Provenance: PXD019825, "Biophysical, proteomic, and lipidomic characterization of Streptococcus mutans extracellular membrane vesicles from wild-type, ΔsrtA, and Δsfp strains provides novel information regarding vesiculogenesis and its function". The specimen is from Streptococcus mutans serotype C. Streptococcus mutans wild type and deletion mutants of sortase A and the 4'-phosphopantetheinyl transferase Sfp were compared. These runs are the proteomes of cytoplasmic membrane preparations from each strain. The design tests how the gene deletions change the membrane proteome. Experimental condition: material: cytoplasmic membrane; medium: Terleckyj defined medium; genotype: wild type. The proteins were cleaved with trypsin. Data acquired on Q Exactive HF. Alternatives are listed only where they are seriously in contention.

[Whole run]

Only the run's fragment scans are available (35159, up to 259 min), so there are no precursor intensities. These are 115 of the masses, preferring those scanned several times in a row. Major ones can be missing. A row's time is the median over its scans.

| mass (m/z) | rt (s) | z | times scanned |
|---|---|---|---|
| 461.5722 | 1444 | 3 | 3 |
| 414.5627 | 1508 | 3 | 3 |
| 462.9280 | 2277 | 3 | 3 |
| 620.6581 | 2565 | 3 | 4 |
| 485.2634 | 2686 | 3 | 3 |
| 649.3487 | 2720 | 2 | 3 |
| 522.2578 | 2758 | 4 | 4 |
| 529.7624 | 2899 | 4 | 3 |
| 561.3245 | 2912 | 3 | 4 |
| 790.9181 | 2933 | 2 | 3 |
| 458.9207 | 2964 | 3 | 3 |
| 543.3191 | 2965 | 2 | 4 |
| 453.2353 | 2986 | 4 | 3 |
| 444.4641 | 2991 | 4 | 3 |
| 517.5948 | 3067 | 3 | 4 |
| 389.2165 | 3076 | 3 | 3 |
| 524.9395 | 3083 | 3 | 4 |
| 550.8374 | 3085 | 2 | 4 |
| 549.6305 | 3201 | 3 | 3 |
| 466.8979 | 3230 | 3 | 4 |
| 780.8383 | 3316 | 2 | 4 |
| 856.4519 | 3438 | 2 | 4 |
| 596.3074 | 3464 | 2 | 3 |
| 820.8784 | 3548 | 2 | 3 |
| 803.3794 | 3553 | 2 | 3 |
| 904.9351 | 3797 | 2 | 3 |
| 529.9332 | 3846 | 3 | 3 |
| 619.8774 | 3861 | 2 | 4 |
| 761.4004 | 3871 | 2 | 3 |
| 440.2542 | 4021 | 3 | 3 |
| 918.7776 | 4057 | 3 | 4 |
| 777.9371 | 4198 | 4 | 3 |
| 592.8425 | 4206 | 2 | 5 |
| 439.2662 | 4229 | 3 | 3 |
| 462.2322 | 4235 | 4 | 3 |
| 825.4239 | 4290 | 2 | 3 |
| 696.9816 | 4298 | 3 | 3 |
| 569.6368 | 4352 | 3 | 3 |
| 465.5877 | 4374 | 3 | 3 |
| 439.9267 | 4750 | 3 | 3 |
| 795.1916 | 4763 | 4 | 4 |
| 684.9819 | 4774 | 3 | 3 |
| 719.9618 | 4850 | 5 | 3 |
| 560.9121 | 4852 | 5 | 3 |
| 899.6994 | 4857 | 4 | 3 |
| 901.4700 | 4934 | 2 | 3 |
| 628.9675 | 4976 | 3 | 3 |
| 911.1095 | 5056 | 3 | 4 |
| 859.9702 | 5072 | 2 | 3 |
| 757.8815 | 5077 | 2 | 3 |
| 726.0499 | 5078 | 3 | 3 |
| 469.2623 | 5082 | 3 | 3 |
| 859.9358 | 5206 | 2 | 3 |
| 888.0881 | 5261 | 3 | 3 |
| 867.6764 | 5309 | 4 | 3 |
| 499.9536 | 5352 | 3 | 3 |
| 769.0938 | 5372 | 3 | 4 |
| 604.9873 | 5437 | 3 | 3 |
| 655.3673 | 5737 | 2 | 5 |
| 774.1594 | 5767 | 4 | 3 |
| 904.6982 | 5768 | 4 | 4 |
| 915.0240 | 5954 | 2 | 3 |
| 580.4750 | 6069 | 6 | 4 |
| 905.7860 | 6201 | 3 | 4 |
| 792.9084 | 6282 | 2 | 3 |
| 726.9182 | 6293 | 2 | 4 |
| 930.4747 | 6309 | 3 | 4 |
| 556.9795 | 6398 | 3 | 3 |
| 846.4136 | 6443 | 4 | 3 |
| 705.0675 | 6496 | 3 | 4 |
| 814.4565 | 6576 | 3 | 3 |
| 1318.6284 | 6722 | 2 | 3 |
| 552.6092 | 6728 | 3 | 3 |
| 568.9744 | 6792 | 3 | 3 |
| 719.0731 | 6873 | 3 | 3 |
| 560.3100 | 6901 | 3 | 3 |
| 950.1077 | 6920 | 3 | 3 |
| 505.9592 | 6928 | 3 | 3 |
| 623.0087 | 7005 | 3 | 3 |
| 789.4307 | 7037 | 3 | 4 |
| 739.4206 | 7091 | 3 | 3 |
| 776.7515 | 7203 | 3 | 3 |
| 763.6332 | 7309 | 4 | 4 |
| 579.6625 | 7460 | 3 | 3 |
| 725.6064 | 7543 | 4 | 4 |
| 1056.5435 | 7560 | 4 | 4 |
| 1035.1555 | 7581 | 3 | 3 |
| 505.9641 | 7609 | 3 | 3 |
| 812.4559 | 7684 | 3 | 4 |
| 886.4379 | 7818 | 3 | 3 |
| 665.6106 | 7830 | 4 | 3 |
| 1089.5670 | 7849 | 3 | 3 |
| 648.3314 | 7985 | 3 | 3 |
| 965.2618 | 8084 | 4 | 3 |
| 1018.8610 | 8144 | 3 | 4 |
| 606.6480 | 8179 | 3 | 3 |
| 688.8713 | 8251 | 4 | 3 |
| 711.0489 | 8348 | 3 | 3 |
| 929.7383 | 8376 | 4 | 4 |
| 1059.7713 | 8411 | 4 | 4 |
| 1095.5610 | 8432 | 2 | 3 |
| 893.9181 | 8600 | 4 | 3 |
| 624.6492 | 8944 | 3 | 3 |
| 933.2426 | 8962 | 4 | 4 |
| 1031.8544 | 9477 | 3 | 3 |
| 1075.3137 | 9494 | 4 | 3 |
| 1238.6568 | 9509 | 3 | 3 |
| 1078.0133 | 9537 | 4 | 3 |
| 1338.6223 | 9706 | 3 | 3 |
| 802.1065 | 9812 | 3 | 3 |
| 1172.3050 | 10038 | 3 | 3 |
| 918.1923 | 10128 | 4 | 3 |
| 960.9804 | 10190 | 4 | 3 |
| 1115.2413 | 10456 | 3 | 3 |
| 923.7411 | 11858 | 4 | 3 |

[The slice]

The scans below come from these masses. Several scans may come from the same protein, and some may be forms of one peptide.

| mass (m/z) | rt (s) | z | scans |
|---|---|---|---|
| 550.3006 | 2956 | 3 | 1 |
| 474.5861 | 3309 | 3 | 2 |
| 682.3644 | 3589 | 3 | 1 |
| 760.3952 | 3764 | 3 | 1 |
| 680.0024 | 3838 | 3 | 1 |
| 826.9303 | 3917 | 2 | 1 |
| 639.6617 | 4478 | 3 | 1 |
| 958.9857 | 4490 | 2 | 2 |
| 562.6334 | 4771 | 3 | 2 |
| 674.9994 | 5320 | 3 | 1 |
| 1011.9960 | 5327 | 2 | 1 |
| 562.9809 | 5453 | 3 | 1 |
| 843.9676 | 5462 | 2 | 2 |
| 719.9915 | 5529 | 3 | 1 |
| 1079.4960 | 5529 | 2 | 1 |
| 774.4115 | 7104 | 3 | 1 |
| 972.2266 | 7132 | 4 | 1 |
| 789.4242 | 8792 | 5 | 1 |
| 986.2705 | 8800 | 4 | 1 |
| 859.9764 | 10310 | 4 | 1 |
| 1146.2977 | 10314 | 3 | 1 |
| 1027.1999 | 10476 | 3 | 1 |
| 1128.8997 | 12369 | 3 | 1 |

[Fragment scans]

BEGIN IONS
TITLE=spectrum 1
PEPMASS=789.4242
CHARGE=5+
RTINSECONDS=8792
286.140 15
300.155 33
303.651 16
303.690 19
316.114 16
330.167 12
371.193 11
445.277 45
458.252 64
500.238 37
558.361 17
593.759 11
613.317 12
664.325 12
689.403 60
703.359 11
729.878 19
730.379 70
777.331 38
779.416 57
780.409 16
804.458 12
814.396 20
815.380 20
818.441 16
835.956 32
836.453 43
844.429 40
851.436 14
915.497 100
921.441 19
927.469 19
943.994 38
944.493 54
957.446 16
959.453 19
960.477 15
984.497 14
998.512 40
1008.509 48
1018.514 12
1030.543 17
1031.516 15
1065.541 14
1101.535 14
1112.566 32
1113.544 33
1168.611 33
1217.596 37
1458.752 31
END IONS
Matches:
  ALDAEIKEQLGQYLQLLESEIVLQAQLKDDANSQK with an M+1 precursor | 80%
  ALDAEIKEQLGQYLQ(+0.98)LLESEIVLQAQLKDDANSQK | 10%
The 1 Da shift has two readings: isotope or deamidation.
Protein: Alkyl hydroperoxide reductase subunit F (ahpF, A0AAX1K4L4)
Annotation, taking the likeliest candidate:
300.155 b3
316.114 int DAE
330.167 int LES
371.193 b4
500.238 b5
613.317 b6
664.325 y12-18^2
729.878 y13^2
730.379 b13^2
777.331 y7
779.416 y14^2
835.956 y15^2
836.453 y15^2 13C
943.994 y17^2
944.493 y25^3
998.512 b9
1008.509 y18^2
1018.514 y9
1168.611 b11
1217.596 y11
1458.752 y13

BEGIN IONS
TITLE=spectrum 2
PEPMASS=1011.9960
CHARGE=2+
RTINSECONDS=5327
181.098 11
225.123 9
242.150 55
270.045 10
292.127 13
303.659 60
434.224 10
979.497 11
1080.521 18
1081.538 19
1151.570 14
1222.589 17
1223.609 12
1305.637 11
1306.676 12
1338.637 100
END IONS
Matches:
  LQVGDTAPDFSLTDTDLSK | 60%
Protein: Thiol peroxidase (tpx, Q8DUK3), if the peptide is right
Annotation:
225.123 b2-17
242.150 b2
979.497 y9
1338.637 y12

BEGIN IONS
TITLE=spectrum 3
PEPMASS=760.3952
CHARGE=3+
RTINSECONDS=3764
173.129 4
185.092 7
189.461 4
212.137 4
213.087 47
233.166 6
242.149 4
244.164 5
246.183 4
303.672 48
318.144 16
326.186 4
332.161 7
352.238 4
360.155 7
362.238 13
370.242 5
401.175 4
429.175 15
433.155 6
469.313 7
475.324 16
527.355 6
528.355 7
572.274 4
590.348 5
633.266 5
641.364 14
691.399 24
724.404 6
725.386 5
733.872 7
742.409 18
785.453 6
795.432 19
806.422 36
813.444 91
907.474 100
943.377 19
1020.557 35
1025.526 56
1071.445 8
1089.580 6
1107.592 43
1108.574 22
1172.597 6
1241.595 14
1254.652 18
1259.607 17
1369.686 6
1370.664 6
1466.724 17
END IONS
Matches:
  KLQVGDTAPDFSLTDTDLSKK | 99%
Protein: Thiol peroxidase (tpx, Q8DUK3)
Annotation:
185.092 int PD-28
213.087 int PD
242.149 int LQ
352.238 b3-18
360.155 int PDF
362.238 y3
370.242 b3
433.155 int TDTD
469.313 b4
475.324 y4
590.348 y5
641.364 b6
691.399 y6
724.404 b7-18
725.386 b7-17
733.872 y13^2
742.409 b7
785.453 a8
795.432 b8-18
806.422 y7
813.444 b8
907.474 y8
1020.557 y9
1025.526 b10
1089.580 y10-18
1107.592 y10
1172.597 b11
1254.652 y11
1259.607 b12
1369.686 y12
1466.724 y13

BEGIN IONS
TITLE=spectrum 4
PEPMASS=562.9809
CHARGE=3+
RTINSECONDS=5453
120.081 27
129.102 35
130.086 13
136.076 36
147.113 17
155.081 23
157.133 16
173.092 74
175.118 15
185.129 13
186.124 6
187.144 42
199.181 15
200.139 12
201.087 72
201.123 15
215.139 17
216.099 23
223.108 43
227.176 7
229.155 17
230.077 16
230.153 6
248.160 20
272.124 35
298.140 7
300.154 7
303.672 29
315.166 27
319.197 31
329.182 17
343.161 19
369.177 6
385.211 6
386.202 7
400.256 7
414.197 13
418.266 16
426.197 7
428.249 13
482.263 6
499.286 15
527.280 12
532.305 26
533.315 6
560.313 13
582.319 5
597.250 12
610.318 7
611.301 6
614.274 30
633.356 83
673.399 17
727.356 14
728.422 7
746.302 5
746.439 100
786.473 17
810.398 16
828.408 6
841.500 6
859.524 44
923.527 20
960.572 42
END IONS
Matches:
  AEALDNITILTNVATK | 99%
Protein: Alkyl hydroperoxide reductase subunit F (ahpF, A0AAX1K4L4)
Annotation:
129.102 y1-18
130.086 y1-17
147.113 y1
157.133 int AL-28
173.092 a2
185.129 int AL
187.144 int IT-28
199.181 int IL-28
201.087 b2
201.123 y4-17^2
215.139 int IT
216.099 int TN
227.176 int IL
230.077 int DN
230.153 y2-18
248.160 y2
272.124 b3
300.154 int ALD
315.166 int TNV
319.197 y3
329.182 int NIT
343.161 int LDN
385.211 b4
386.202 int TNVA
400.256 y4-18
414.197 int ALDN
418.266 y4
428.249 int LTNV
532.305 y5
597.250 b6-17
614.274 b6
633.356 y6
727.356 b7
728.422 y7-18
746.439 y7
810.398 b8-18
828.408 b8
859.524 y8
960.572 y9

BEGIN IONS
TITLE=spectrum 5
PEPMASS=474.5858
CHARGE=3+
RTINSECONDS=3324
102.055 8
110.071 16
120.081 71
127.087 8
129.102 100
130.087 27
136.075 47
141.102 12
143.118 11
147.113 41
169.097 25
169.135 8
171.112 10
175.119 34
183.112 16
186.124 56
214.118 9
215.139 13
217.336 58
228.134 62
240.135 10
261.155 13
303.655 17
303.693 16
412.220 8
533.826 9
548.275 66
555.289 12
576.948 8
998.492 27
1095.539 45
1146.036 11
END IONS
Matches:
  INVPGEKEFFNK | 99%
Protein: Alkyl hydroperoxide reductase subunit F (ahpF, A0AAX1K4L4)
Annotation:
102.055 imm(E)
120.081 imm(F)
129.102 y1-18
130.087 y1-17
147.113 y1
186.124 int NV-28
214.118 int NV
228.134 b2
261.155 y2
412.220 int PGEK
548.275 y9^2
555.289 y4
998.492 y8
1095.539 y9

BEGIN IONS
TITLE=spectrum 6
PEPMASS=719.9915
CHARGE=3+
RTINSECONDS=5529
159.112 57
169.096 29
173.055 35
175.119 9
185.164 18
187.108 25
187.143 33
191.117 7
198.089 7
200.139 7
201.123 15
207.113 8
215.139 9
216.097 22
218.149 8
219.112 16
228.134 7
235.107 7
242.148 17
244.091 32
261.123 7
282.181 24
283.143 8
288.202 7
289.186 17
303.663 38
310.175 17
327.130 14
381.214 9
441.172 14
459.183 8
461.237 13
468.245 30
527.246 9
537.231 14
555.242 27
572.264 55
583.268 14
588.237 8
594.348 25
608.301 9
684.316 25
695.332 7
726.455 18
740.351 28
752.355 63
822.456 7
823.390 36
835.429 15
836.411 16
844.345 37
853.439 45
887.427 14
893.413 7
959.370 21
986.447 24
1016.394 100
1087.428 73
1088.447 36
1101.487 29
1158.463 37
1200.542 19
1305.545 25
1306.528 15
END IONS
Matches:
  DGATNIPAIFAAGDC(+57.02)TDSAYK | 90%
Protein: Alkyl hydroperoxide reductase subunit F (ahpF, A0AAX1K4L4)
Annotation:
169.096 int PA
173.055 b2
191.117 int FA-28
200.139 int NI-28
207.113 int AY-28
216.097 a3
219.112 int FA
228.134 int NI
235.107 int AY
244.091 b3
282.181 int IPA
310.175 y2
327.130 b4-18
381.214 y3
441.172 b5-18
459.183 b5
468.245 y4
555.242 b6-17
572.264 b6
583.268 y5
684.316 y6
740.351 b8
835.429 b9-18
836.411 b9-17
844.345 y7
853.439 b9
959.370 y8
1016.394 y9
1087.428 y10
1158.463 y11
1305.545 y12
Likely also present: SVDSSIQIQVDYAGSFGDAAK (3+), giving b2 187.108, y2 218.149, y3 289.186, y6 608.301, y7 695.332, y8 752.355, y9 823.390, y10 986.447, y12 1200.542

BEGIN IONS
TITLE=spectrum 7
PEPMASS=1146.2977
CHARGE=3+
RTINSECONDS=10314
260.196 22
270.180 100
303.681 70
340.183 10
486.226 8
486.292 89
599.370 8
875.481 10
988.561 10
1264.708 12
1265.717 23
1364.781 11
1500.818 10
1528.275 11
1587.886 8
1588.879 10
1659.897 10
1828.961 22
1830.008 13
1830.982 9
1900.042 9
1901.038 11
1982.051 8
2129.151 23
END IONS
Matches:
  VAVIGGGNSGLEAAIDLAGLASHVYILEFLPELK | 90%
Protein: Alkyl hydroperoxide reductase subunit F (ahpF, A0AAX1K4L4)
Annotation:
260.196 y2
270.180 b3
340.183 int LPE
486.292 y4
599.370 y5
875.481 y7
988.561 y8
1264.708 y10
1500.818 y12
1587.886 y13
1588.879 y13 13C
1900.042 y17
1901.038 y17 13C

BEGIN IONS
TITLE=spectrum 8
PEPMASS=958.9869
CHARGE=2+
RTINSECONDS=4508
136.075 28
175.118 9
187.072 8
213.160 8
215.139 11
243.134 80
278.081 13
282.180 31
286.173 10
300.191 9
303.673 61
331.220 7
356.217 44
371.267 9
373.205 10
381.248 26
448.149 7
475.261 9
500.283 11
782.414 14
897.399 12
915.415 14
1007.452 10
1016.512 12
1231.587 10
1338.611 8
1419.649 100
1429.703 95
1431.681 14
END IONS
Matches:
  VISVVPSIDTGVC(+57.02)DAQTR | 90%
Protein: Thiol peroxidase (tpx, Q8DUK3)
Annotation:
175.118 y1
213.160 b2
282.180 b3-18
286.173 int SVV
300.191 b3
381.248 b4-18
475.261 y4
1007.452 y9
1419.649 y13
Likely also present: IEIMPTSQSFGPQPVER (2+), giving b2 243.134, b3 356.217, y4 500.283, y7 782.414, y9 1016.512, y13 1429.703

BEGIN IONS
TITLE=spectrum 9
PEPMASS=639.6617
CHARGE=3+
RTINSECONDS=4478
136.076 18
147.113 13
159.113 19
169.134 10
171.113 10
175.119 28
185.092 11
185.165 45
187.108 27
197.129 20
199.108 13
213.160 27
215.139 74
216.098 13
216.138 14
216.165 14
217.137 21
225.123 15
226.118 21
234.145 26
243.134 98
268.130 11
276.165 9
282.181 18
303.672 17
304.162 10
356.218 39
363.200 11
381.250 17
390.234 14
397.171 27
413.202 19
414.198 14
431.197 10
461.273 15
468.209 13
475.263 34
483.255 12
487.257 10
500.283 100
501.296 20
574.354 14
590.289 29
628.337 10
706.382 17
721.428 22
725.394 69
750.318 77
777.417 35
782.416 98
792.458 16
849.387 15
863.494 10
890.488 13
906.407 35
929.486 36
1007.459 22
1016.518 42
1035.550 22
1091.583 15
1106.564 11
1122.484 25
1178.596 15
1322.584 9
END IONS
Same neutral mass as scan 8, at another charge and at about the same time. The peaks in common include scan 8's b2, y1, y4 and y9.
Matches:
  VISVVPSIDTGVC(+57.02)DAQTR | 99%
Protein: Thiol peroxidase (tpx, Q8DUK3)
Annotation:
175.119 y1
185.165 a2
213.160 b2
276.165 y2
282.181 b3-18
381.250 b4-18
413.202 int PSID
475.263 y4
590.289 y5
750.318 y6
849.387 y7
906.407 y8
1007.459 y9
1122.484 y10
Likely also present: IEIMPTSQSFGPQPVER (3+), giving b2 243.134, y2 304.162, b3 356.218, b4 487.257, y4 500.283, y5 628.337, y6 725.394, y7 782.416, y8 929.486, y9 1016.518

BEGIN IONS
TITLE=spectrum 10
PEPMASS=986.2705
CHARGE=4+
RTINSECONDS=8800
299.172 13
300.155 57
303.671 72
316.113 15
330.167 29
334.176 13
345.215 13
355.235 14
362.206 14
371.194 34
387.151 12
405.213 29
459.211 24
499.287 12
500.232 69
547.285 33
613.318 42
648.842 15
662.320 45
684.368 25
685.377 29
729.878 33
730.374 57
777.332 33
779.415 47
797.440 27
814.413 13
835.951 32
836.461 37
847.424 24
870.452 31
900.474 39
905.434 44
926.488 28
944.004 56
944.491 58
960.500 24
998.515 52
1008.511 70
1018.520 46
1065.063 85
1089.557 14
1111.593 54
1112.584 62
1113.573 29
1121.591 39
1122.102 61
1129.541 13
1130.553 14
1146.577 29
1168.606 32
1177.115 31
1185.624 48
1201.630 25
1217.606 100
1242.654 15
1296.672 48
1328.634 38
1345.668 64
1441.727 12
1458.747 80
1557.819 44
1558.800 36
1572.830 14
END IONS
Matches:
  ALDAEIKEQLGQYLQLLESEIVLQAQLKDDANSQK | 99%
Protein: Alkyl hydroperoxide reductase subunit F (ahpF, A0AAX1K4L4)
Annotation:
299.172 int QLG
300.155 b3
316.113 int DAE
330.167 int LES
355.235 int LQL
362.206 y3
371.194 b4
405.213 int QYL
459.211 y4-17
499.287 int IKEQ
500.232 b5
547.285 y5
613.318 b6
648.842 b12^2
662.320 y6
729.878 y13^2
730.374 b13^2
777.332 y7
779.415 y14^2
835.951 y15^2
870.452 b8
900.474 y16^2
905.434 y8
944.004 y17^2
944.491 y25^3
998.515 b9
1008.511 y18^2
1018.520 y9
1065.063 y19^2
1111.593 b10
1112.584 y20-18^2
1121.591 y20^2
1122.102 y20^2 13C
1129.541 y10-17
1130.553 y10-17 13C
1146.577 y10
1168.606 b11
1177.115 y21-17^2
1185.624 y21^2
1217.606 y11
1242.654 b22^2
1296.672 b12
1328.634 y12-17
1345.668 y12
1441.727 b13-18
1458.747 y13
1557.819 y14
1572.830 b14

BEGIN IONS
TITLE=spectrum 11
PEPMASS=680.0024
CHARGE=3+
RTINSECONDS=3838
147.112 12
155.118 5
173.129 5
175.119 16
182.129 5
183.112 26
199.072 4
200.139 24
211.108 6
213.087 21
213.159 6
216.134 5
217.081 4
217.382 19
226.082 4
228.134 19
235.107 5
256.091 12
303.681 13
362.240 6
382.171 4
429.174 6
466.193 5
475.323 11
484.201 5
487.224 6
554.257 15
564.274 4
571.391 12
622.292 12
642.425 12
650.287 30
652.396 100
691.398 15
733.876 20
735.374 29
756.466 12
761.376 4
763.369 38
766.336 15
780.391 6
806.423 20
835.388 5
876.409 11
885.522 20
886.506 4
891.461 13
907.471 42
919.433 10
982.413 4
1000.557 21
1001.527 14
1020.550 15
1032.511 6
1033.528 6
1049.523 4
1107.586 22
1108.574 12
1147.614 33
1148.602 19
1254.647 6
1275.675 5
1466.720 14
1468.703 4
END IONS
Relative to scan 3, the neutral mass is about 241.18 Da lighter. Recurring here: that scan's y6, y7, y8, y9, y10, y11, y13 and y13^2. Shifted by that mass: that scan's b4 to 228.134 (b2 here).
Matches:
  QVGDTAPDFSLTDTDLSKK | 99%
Protein: Thiol peroxidase (tpx, Q8DUK3)
Annotation:
147.112 y1
200.139 a2
211.108 b2-17
228.134 b2
362.240 y3
382.171 b4-18
475.323 y4
484.201 b5-17
554.257 b6-18
691.398 y6
733.876 y13^2
766.336 b8-18
806.423 y7
907.471 y8
1020.550 y9
1107.586 y10
1254.647 y11
1466.720 y13

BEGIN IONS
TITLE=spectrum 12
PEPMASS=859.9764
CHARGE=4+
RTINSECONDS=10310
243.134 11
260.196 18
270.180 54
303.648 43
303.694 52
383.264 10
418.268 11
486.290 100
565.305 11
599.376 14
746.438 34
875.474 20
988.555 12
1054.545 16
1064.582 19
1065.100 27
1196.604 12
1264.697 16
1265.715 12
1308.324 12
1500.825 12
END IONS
Same neutral mass as scan 7, at another charge and at about the same time. Recurring here: that scan's b3, y2, y4, y5, y7, y8, y10 and y12.
Matches:
  VAVIGGGNSGLEAAIDLAGLASHVYILEFLPELK | 90%
Protein: Alkyl hydroperoxide reductase subunit F (ahpF, A0AAX1K4L4)
Annotation:
243.134 int LE
260.196 y2
270.180 b3
383.264 b4
486.290 y4
599.376 y5
746.438 y6
875.474 y7
988.555 y8
1054.545 b12
1064.582 y19^2
1196.604 b14
1264.697 y10
1500.825 y12

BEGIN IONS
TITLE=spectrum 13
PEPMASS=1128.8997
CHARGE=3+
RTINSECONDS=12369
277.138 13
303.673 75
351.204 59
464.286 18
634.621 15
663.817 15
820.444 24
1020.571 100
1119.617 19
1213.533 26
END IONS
Matches:
  WESGAGTPDVVNLMALSDFFQVSIDQLLFGK | 60%
Protein: Helix-turn-helix transcriptional regulator (IGS65_004060, A0AAX1K4L2), if the peptide is right
Annotation:
351.204 y3
464.286 y4
820.444 y7
1020.571 y9
1213.533 b12

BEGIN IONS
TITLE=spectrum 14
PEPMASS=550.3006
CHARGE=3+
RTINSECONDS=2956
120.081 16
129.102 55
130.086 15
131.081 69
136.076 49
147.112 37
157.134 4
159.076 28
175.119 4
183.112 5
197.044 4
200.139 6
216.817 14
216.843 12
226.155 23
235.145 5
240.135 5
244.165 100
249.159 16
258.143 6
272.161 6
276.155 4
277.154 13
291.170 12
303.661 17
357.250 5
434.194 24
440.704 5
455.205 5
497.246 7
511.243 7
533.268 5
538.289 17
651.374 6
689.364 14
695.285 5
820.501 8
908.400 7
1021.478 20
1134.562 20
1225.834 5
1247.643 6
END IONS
Matches:
  ASIEQLLDLITGPLK + a calcium ion in place of two protons (+37.947 Da) (site open) | 85%
Protein: Alkyl hydroperoxide reductase subunit F (ahpF, A0AAX1K4L4)
Annotation:
129.102 y1-18
130.086 y1-17
131.081 a2
147.112 y1
159.076 b2
244.165 a3
249.159 y5-18^2
272.161 b3
357.250 y3
689.364 y12^2
908.400 b8
1021.478 b9
1134.562 b10

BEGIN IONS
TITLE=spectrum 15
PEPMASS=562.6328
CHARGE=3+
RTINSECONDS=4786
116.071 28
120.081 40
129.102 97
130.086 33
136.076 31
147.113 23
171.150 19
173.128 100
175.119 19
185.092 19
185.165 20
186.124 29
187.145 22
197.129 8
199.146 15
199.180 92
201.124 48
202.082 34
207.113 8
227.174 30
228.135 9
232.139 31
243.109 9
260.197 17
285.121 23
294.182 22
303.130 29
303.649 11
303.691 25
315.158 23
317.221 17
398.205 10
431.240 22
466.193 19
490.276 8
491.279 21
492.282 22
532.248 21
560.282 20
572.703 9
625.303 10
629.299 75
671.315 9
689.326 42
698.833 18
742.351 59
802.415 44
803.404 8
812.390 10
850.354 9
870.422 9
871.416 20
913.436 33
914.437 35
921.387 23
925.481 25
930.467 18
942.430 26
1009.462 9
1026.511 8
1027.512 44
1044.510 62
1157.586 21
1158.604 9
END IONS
Matches:
  LLSNTLNQLEEHFK | 99%
Protein: Helix-turn-helix transcriptional regulator (IGS65_004060, A0AAX1K4L2)
Annotation:
120.081 imm(F)
129.102 y1-18
130.086 y1-17
147.113 y1
199.180 a2
227.174 b2
285.121 int SNT-18
294.182 y2
303.130 int SNT
431.240 y3
560.282 y4
671.315 y5-18
689.326 y5
802.415 y6
913.436 y7-17
914.437 y7-17 13C
930.467 y7
1044.510 y8
1157.586 y9

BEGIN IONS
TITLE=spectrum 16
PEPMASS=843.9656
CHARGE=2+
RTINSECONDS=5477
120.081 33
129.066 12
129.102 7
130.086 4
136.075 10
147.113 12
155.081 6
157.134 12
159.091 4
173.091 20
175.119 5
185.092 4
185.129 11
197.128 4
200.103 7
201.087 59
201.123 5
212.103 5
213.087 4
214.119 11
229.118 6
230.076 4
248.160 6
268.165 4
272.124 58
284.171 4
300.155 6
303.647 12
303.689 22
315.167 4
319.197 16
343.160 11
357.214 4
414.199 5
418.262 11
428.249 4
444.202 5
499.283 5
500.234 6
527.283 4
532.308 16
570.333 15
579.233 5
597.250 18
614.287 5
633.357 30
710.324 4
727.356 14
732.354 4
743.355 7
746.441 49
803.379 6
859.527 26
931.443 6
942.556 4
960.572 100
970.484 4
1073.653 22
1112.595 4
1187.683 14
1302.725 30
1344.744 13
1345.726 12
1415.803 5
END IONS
Same neutral mass as scan 4, at another charge and at about the same time. Shared peaks include that scan's y2, y3, y4, y5, y6, y7, y8 and y9.
Matches:
  AEALDNITILTNVATK | 99%
Protein: Alkyl hydroperoxide reductase subunit F (ahpF, A0AAX1K4L4)
Annotation:
129.102 y1-18
130.086 y1-17
147.113 y1
157.134 int AL-28
173.091 a2
185.129 int AL
201.087 b2
201.123 int LD-28
214.119 int NV
229.118 int LD
230.076 int DN
248.160 y2
272.124 b3
300.155 int ALD
315.167 int TNV
319.197 y3
343.160 int LDN
414.199 int ALDN
418.262 y4
428.249 int LTNV
500.234 b5
532.308 y5
597.250 b6-17
633.357 y6
727.356 b7
746.441 y7
859.527 y8
942.556 y9-18
960.572 y9
1073.653 y10
1302.725 y12
1415.803 y13

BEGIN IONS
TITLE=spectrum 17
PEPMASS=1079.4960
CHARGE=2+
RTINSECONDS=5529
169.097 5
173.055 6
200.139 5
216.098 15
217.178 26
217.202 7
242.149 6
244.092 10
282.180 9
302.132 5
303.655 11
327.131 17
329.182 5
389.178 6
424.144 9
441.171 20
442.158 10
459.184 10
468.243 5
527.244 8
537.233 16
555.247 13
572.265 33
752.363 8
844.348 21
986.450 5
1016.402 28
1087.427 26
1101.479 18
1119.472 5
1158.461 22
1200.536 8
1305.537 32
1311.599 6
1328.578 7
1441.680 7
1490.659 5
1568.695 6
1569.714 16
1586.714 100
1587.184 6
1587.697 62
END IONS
The same neutral mass as scan 6, in a different charge state and at about the same time. Shared peaks include scan 6's b5, b6, y4, y7, y9, y10, y11 and y12.
Matches:
  DGATNIPAIFAAGDC(+57.02)TDSAYK | 99%
Protein: Alkyl hydroperoxide reductase subunit F (ahpF, A0AAX1K4L4)
Annotation:
169.097 int PA
173.055 b2
216.098 a3
244.092 b3
282.180 int IPA
327.131 b4-18
329.182 int TNI
441.171 b5-18
442.158 b5-17
459.184 b5
468.243 y4
572.265 b6
844.348 y7
1016.402 y9
1087.427 y10
1158.461 y11
1305.537 y12
1568.695 y15-18
1586.714 y15

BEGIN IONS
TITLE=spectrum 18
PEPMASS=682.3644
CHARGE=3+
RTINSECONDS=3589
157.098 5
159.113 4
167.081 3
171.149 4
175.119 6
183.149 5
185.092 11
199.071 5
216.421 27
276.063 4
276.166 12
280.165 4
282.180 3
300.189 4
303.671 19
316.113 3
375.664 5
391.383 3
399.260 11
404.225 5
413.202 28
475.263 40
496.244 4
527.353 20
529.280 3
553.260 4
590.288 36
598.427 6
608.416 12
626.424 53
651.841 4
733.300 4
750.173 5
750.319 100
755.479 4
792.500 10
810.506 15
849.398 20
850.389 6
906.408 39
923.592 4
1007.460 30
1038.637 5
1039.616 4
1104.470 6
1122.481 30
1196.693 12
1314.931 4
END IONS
Relative to scan 9, this peptide measures about 128.11 Da heavier. Shared peaks include that scan's y2, y4, y5, y6, y7, y8, y9 and y10.
Matches:
  KVISVVPSIDTGVC(+57.02)DAQTR | 99%
Protein: Thiol peroxidase (tpx, Q8DUK3)
Annotation:
157.098 int GV
167.081 int PS-18
175.119 y1
185.092 int PS
276.063 int C(+57.02)D
276.166 y2
282.180 int VIS-18
300.189 int VIS
375.664 y6^2
399.260 int VISV
404.225 y3
413.202 int PSID
475.263 y4
527.353 b5
590.288 y5
598.427 a6
608.416 b6-18
626.424 b6
733.300 y6-17
750.319 y6
792.500 b8-18
810.506 b8
849.398 y7
906.408 y8
923.592 b9
1007.460 y9
1104.470 y10-18
1122.481 y10
1196.693 b12

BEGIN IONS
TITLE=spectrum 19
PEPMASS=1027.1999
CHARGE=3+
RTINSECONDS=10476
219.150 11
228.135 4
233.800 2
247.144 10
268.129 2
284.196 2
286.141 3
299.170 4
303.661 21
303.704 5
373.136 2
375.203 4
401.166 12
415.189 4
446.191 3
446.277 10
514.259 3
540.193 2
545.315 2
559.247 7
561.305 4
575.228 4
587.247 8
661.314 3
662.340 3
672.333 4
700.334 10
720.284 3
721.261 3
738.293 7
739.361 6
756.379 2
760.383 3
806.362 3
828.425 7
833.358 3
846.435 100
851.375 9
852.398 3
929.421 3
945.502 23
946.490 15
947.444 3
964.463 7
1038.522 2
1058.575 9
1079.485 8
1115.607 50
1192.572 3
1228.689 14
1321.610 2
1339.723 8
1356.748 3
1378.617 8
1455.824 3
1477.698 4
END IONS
Matches:
  TTNEEYLLDLEGVFVQIGLVPSTDWLK | 99%
Protein: Alkyl hydroperoxide reductase subunit F (ahpF, A0AAX1K4L4)
Annotation:
219.150 int VF-28
228.135 int VQ
247.144 int VF
268.129 int EGV-18
284.196 int IGL
286.141 int EGV
299.170 int QIG
373.136 int NEE
375.203 int FVQ
401.166 int PSTD
446.191 b4
446.277 y3
561.305 y4
575.228 b5
587.247 int PSTDW
662.340 y5
720.284 b6-18
721.261 b6-17
738.293 b6
828.425 y7-18
833.358 b7-18
846.435 y7
851.375 b7
945.502 y8
947.444 b8-17
964.463 b8
1058.575 y9
1079.485 b9
1115.607 y10
1192.572 b10
1228.689 y11
1321.610 b11
1339.723 y12-17
1356.748 y12
1378.617 b12
1455.824 y13
1477.698 b13

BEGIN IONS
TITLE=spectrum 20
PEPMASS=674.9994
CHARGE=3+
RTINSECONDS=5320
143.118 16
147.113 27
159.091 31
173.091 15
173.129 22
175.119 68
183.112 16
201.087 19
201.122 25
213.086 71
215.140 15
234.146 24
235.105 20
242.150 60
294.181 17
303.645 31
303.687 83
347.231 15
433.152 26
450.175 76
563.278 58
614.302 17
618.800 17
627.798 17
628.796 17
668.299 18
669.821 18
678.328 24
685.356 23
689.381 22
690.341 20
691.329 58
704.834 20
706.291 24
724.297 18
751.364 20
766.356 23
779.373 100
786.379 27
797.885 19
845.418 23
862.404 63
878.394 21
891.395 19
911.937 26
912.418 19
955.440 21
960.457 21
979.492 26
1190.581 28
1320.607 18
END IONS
Matches:
  LQVGDTAPDFSLTDTDLSK | 99%
Protein: Thiol peroxidase (tpx, Q8DUK3)
Annotation:
147.113 y1
234.146 y2
242.150 b2
347.231 y3
669.821 y12^2
678.328 y6
685.356 b7
779.373 y7
955.440 y18^2
979.492 y9
1320.607 y12-18

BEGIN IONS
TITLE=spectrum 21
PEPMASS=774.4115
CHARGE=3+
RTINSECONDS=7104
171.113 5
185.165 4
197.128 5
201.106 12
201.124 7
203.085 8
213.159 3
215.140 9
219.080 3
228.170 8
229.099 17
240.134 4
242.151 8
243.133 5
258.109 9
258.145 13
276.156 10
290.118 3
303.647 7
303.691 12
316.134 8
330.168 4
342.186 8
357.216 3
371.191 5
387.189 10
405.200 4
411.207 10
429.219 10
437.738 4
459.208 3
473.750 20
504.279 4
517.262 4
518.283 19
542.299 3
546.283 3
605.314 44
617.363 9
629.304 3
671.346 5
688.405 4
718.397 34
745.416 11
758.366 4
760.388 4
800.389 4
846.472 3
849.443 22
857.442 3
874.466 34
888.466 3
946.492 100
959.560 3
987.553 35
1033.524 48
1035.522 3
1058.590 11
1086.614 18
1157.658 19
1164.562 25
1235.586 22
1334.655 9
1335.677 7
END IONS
Matches:
  VKEFLQEIVAMSPMISLEEK | 99%
Protein: Alkyl hydroperoxide reductase subunit F (ahpF, A0AAX1K4L4)
Annotation:
171.113 int VA
185.165 int IV-28
201.106 int PM-28
201.124 int IS
203.085 int AM
213.159 int IV
215.140 int EI-28
219.080 int MS
228.170 b2
229.099 int PM
242.151 int LQ
243.133 int EI
258.109 int QE
258.145 y2-18
276.156 y2
290.118 int AMS
316.134 int MSP
330.168 int SLE
342.186 int PMI
357.216 b3
371.191 int LQE
387.189 y3-18
405.200 y3
429.219 b7-17^2
437.738 b7^2
459.208 int SLEE
473.750 y8^2
504.279 b4
517.262 y9^2
518.283 y4
542.299 int PMISL
605.314 y5
617.363 b5
671.346 int PMISLE
718.397 y6
745.416 b6
846.472 a7
849.443 y7
857.442 b7-17
874.466 b7
946.492 y8
959.560 a8
987.553 b8
1033.524 y9
1086.614 b9
1157.658 b10
1164.562 y10
1235.586 y11
1334.655 y12

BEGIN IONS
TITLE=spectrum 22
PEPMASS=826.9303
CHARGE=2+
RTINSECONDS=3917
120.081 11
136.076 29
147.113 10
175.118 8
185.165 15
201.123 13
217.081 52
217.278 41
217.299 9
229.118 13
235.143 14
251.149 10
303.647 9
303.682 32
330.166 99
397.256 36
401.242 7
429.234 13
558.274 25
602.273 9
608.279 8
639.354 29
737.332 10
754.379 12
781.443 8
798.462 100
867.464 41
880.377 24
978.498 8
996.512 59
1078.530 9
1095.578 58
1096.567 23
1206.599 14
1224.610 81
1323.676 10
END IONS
Matches:
  TDLVEVELDNGAHLK | 99%
Protein: Alkyl hydroperoxide reductase subunit F (ahpF, A0AAX1K4L4)
Annotation:
147.113 y1
201.123 int DL-28
217.081 b2
229.118 int DL
251.149 int HL
330.166 b3
397.256 y3
429.234 b4
558.274 b5
639.354 y6
754.379 y7
867.464 y8
978.498 y9-18
996.512 y9
1095.578 y10
1206.599 y11-18
1224.610 y11
1323.676 y12

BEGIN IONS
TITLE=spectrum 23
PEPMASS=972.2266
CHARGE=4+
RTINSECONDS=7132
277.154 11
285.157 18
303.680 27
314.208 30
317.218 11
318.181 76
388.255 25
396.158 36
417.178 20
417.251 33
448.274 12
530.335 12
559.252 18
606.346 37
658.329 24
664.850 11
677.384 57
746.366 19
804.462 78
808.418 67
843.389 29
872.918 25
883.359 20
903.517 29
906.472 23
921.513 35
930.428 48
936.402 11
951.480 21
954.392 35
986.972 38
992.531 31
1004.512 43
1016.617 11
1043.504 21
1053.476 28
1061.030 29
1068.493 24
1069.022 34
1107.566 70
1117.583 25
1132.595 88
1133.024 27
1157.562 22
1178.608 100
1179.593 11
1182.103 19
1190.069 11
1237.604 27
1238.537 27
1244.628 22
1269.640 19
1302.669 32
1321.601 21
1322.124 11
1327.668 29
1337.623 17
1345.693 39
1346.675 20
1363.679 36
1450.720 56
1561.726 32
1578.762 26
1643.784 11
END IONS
Matches:
  AVFVLDEDNKITYLEYLDEMTNHPNYDAALAAVK | 90%
Protein: Thiol peroxidase (tpx, Q8DUK3)
Annotation:
317.218 y3
318.181 b3
388.255 y4
417.251 b4
530.335 b5
658.329 y18^3
664.850 b12-17^2
746.366 b13-17^2
872.918 y16^2
921.513 y9
930.428 y17^2
986.972 y18^2
1043.504 b26^3
1068.493 y19^2
1132.595 y11
1133.024 y20^2
1244.628 b11
1269.640 y12
1321.601 y23^2
1327.668 b12-18
1345.693 b12

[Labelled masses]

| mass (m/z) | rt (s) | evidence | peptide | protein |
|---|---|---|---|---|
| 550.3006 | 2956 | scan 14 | ASIEQLLDLITGPLK, carrying a calcium ion in place of two protons (+37.947 Da) at an undetermined site | ahpF |
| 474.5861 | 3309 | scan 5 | INVPGEKEFFNK | ahpF |
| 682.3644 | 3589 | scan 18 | KVISVVPSIDTGVC(+57.02)DAQTR | tpx |
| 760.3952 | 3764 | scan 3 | KLQVGDTAPDFSLTDTDLSKK | tpx |
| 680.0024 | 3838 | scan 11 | QVGDTAPDFSLTDTDLSKK | tpx |
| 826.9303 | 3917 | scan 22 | TDLVEVELDNGAHLK | ahpF |
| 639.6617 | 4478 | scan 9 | VISVVPSIDTGVC(+57.02)DAQTR | tpx |
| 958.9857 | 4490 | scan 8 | VISVVPSIDTGVC(+57.02)DAQTR | tpx |
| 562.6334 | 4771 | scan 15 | LLSNTLNQLEEHFK | Helix-turn-helix transcriptional regulator (A0AAX1K4L2) |
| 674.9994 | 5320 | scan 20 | LQVGDTAPDFSLTDTDLSK | tpx |
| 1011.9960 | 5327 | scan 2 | LQVGDTAPDFSLTDTDLSK (uncertain) | tpx, if the peptide is right |
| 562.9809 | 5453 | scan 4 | AEALDNITILTNVATK | ahpF |
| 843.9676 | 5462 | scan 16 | AEALDNITILTNVATK | ahpF |
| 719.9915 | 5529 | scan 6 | DGATNIPAIFAAGDC(+57.02)TDSAYK | ahpF |
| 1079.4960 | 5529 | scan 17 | DGATNIPAIFAAGDC(+57.02)TDSAYK | ahpF |
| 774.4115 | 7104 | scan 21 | VKEFLQEIVAMSPMISLEEK | ahpF |
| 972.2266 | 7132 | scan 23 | AVFVLDEDNKITYLEYLDEMTNHPNYDAALAAVK | tpx |
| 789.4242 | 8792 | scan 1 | ALDAEIKEQLGQYLQLLESEIVLQAQLKDDANSQK with an M+1 precursor (uncertain) | ahpF |
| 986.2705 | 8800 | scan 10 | ALDAEIKEQLGQYLQLLESEIVLQAQLKDDANSQK | ahpF |
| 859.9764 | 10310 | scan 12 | VAVIGGGNSGLEAAIDLAGLASHVYILEFLPELK | ahpF |
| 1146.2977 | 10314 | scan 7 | VAVIGGGNSGLEAAIDLAGLASHVYILEFLPELK | ahpF |
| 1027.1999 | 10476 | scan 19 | TTNEEYLLDLEGVFVQIGLVPSTDWLK | ahpF |
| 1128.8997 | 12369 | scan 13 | WESGAGTPDVVNLMALSDFFQVSIDQLLFGK (uncertain) | Helix-turn-helix transcriptional regulator (A0AAX1K4L2), if the peptide is right |

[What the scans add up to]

- Scans 1, 4, 5, 6, 7, 10, 12, 14, 16, 17, 19, 21 and 22: 9 peptides of Alkyl hydroperoxide reductase subunit F (ahpF, A0AAX1K4L4). These scans cover residues 2-56, 185-199, 292-306, 321-332, 350-383, 392-407, 424-450 and 467-487 of its 510 residues.
- Scans 3, 8, 9, 11, 18, 20 and 23: 6 peptides of Thiol peroxidase (tpx, Q8DUK3). These scans cover residues 15-35, 45-63 and 128-161 of its 161 residues. Scan 2 may belong here too.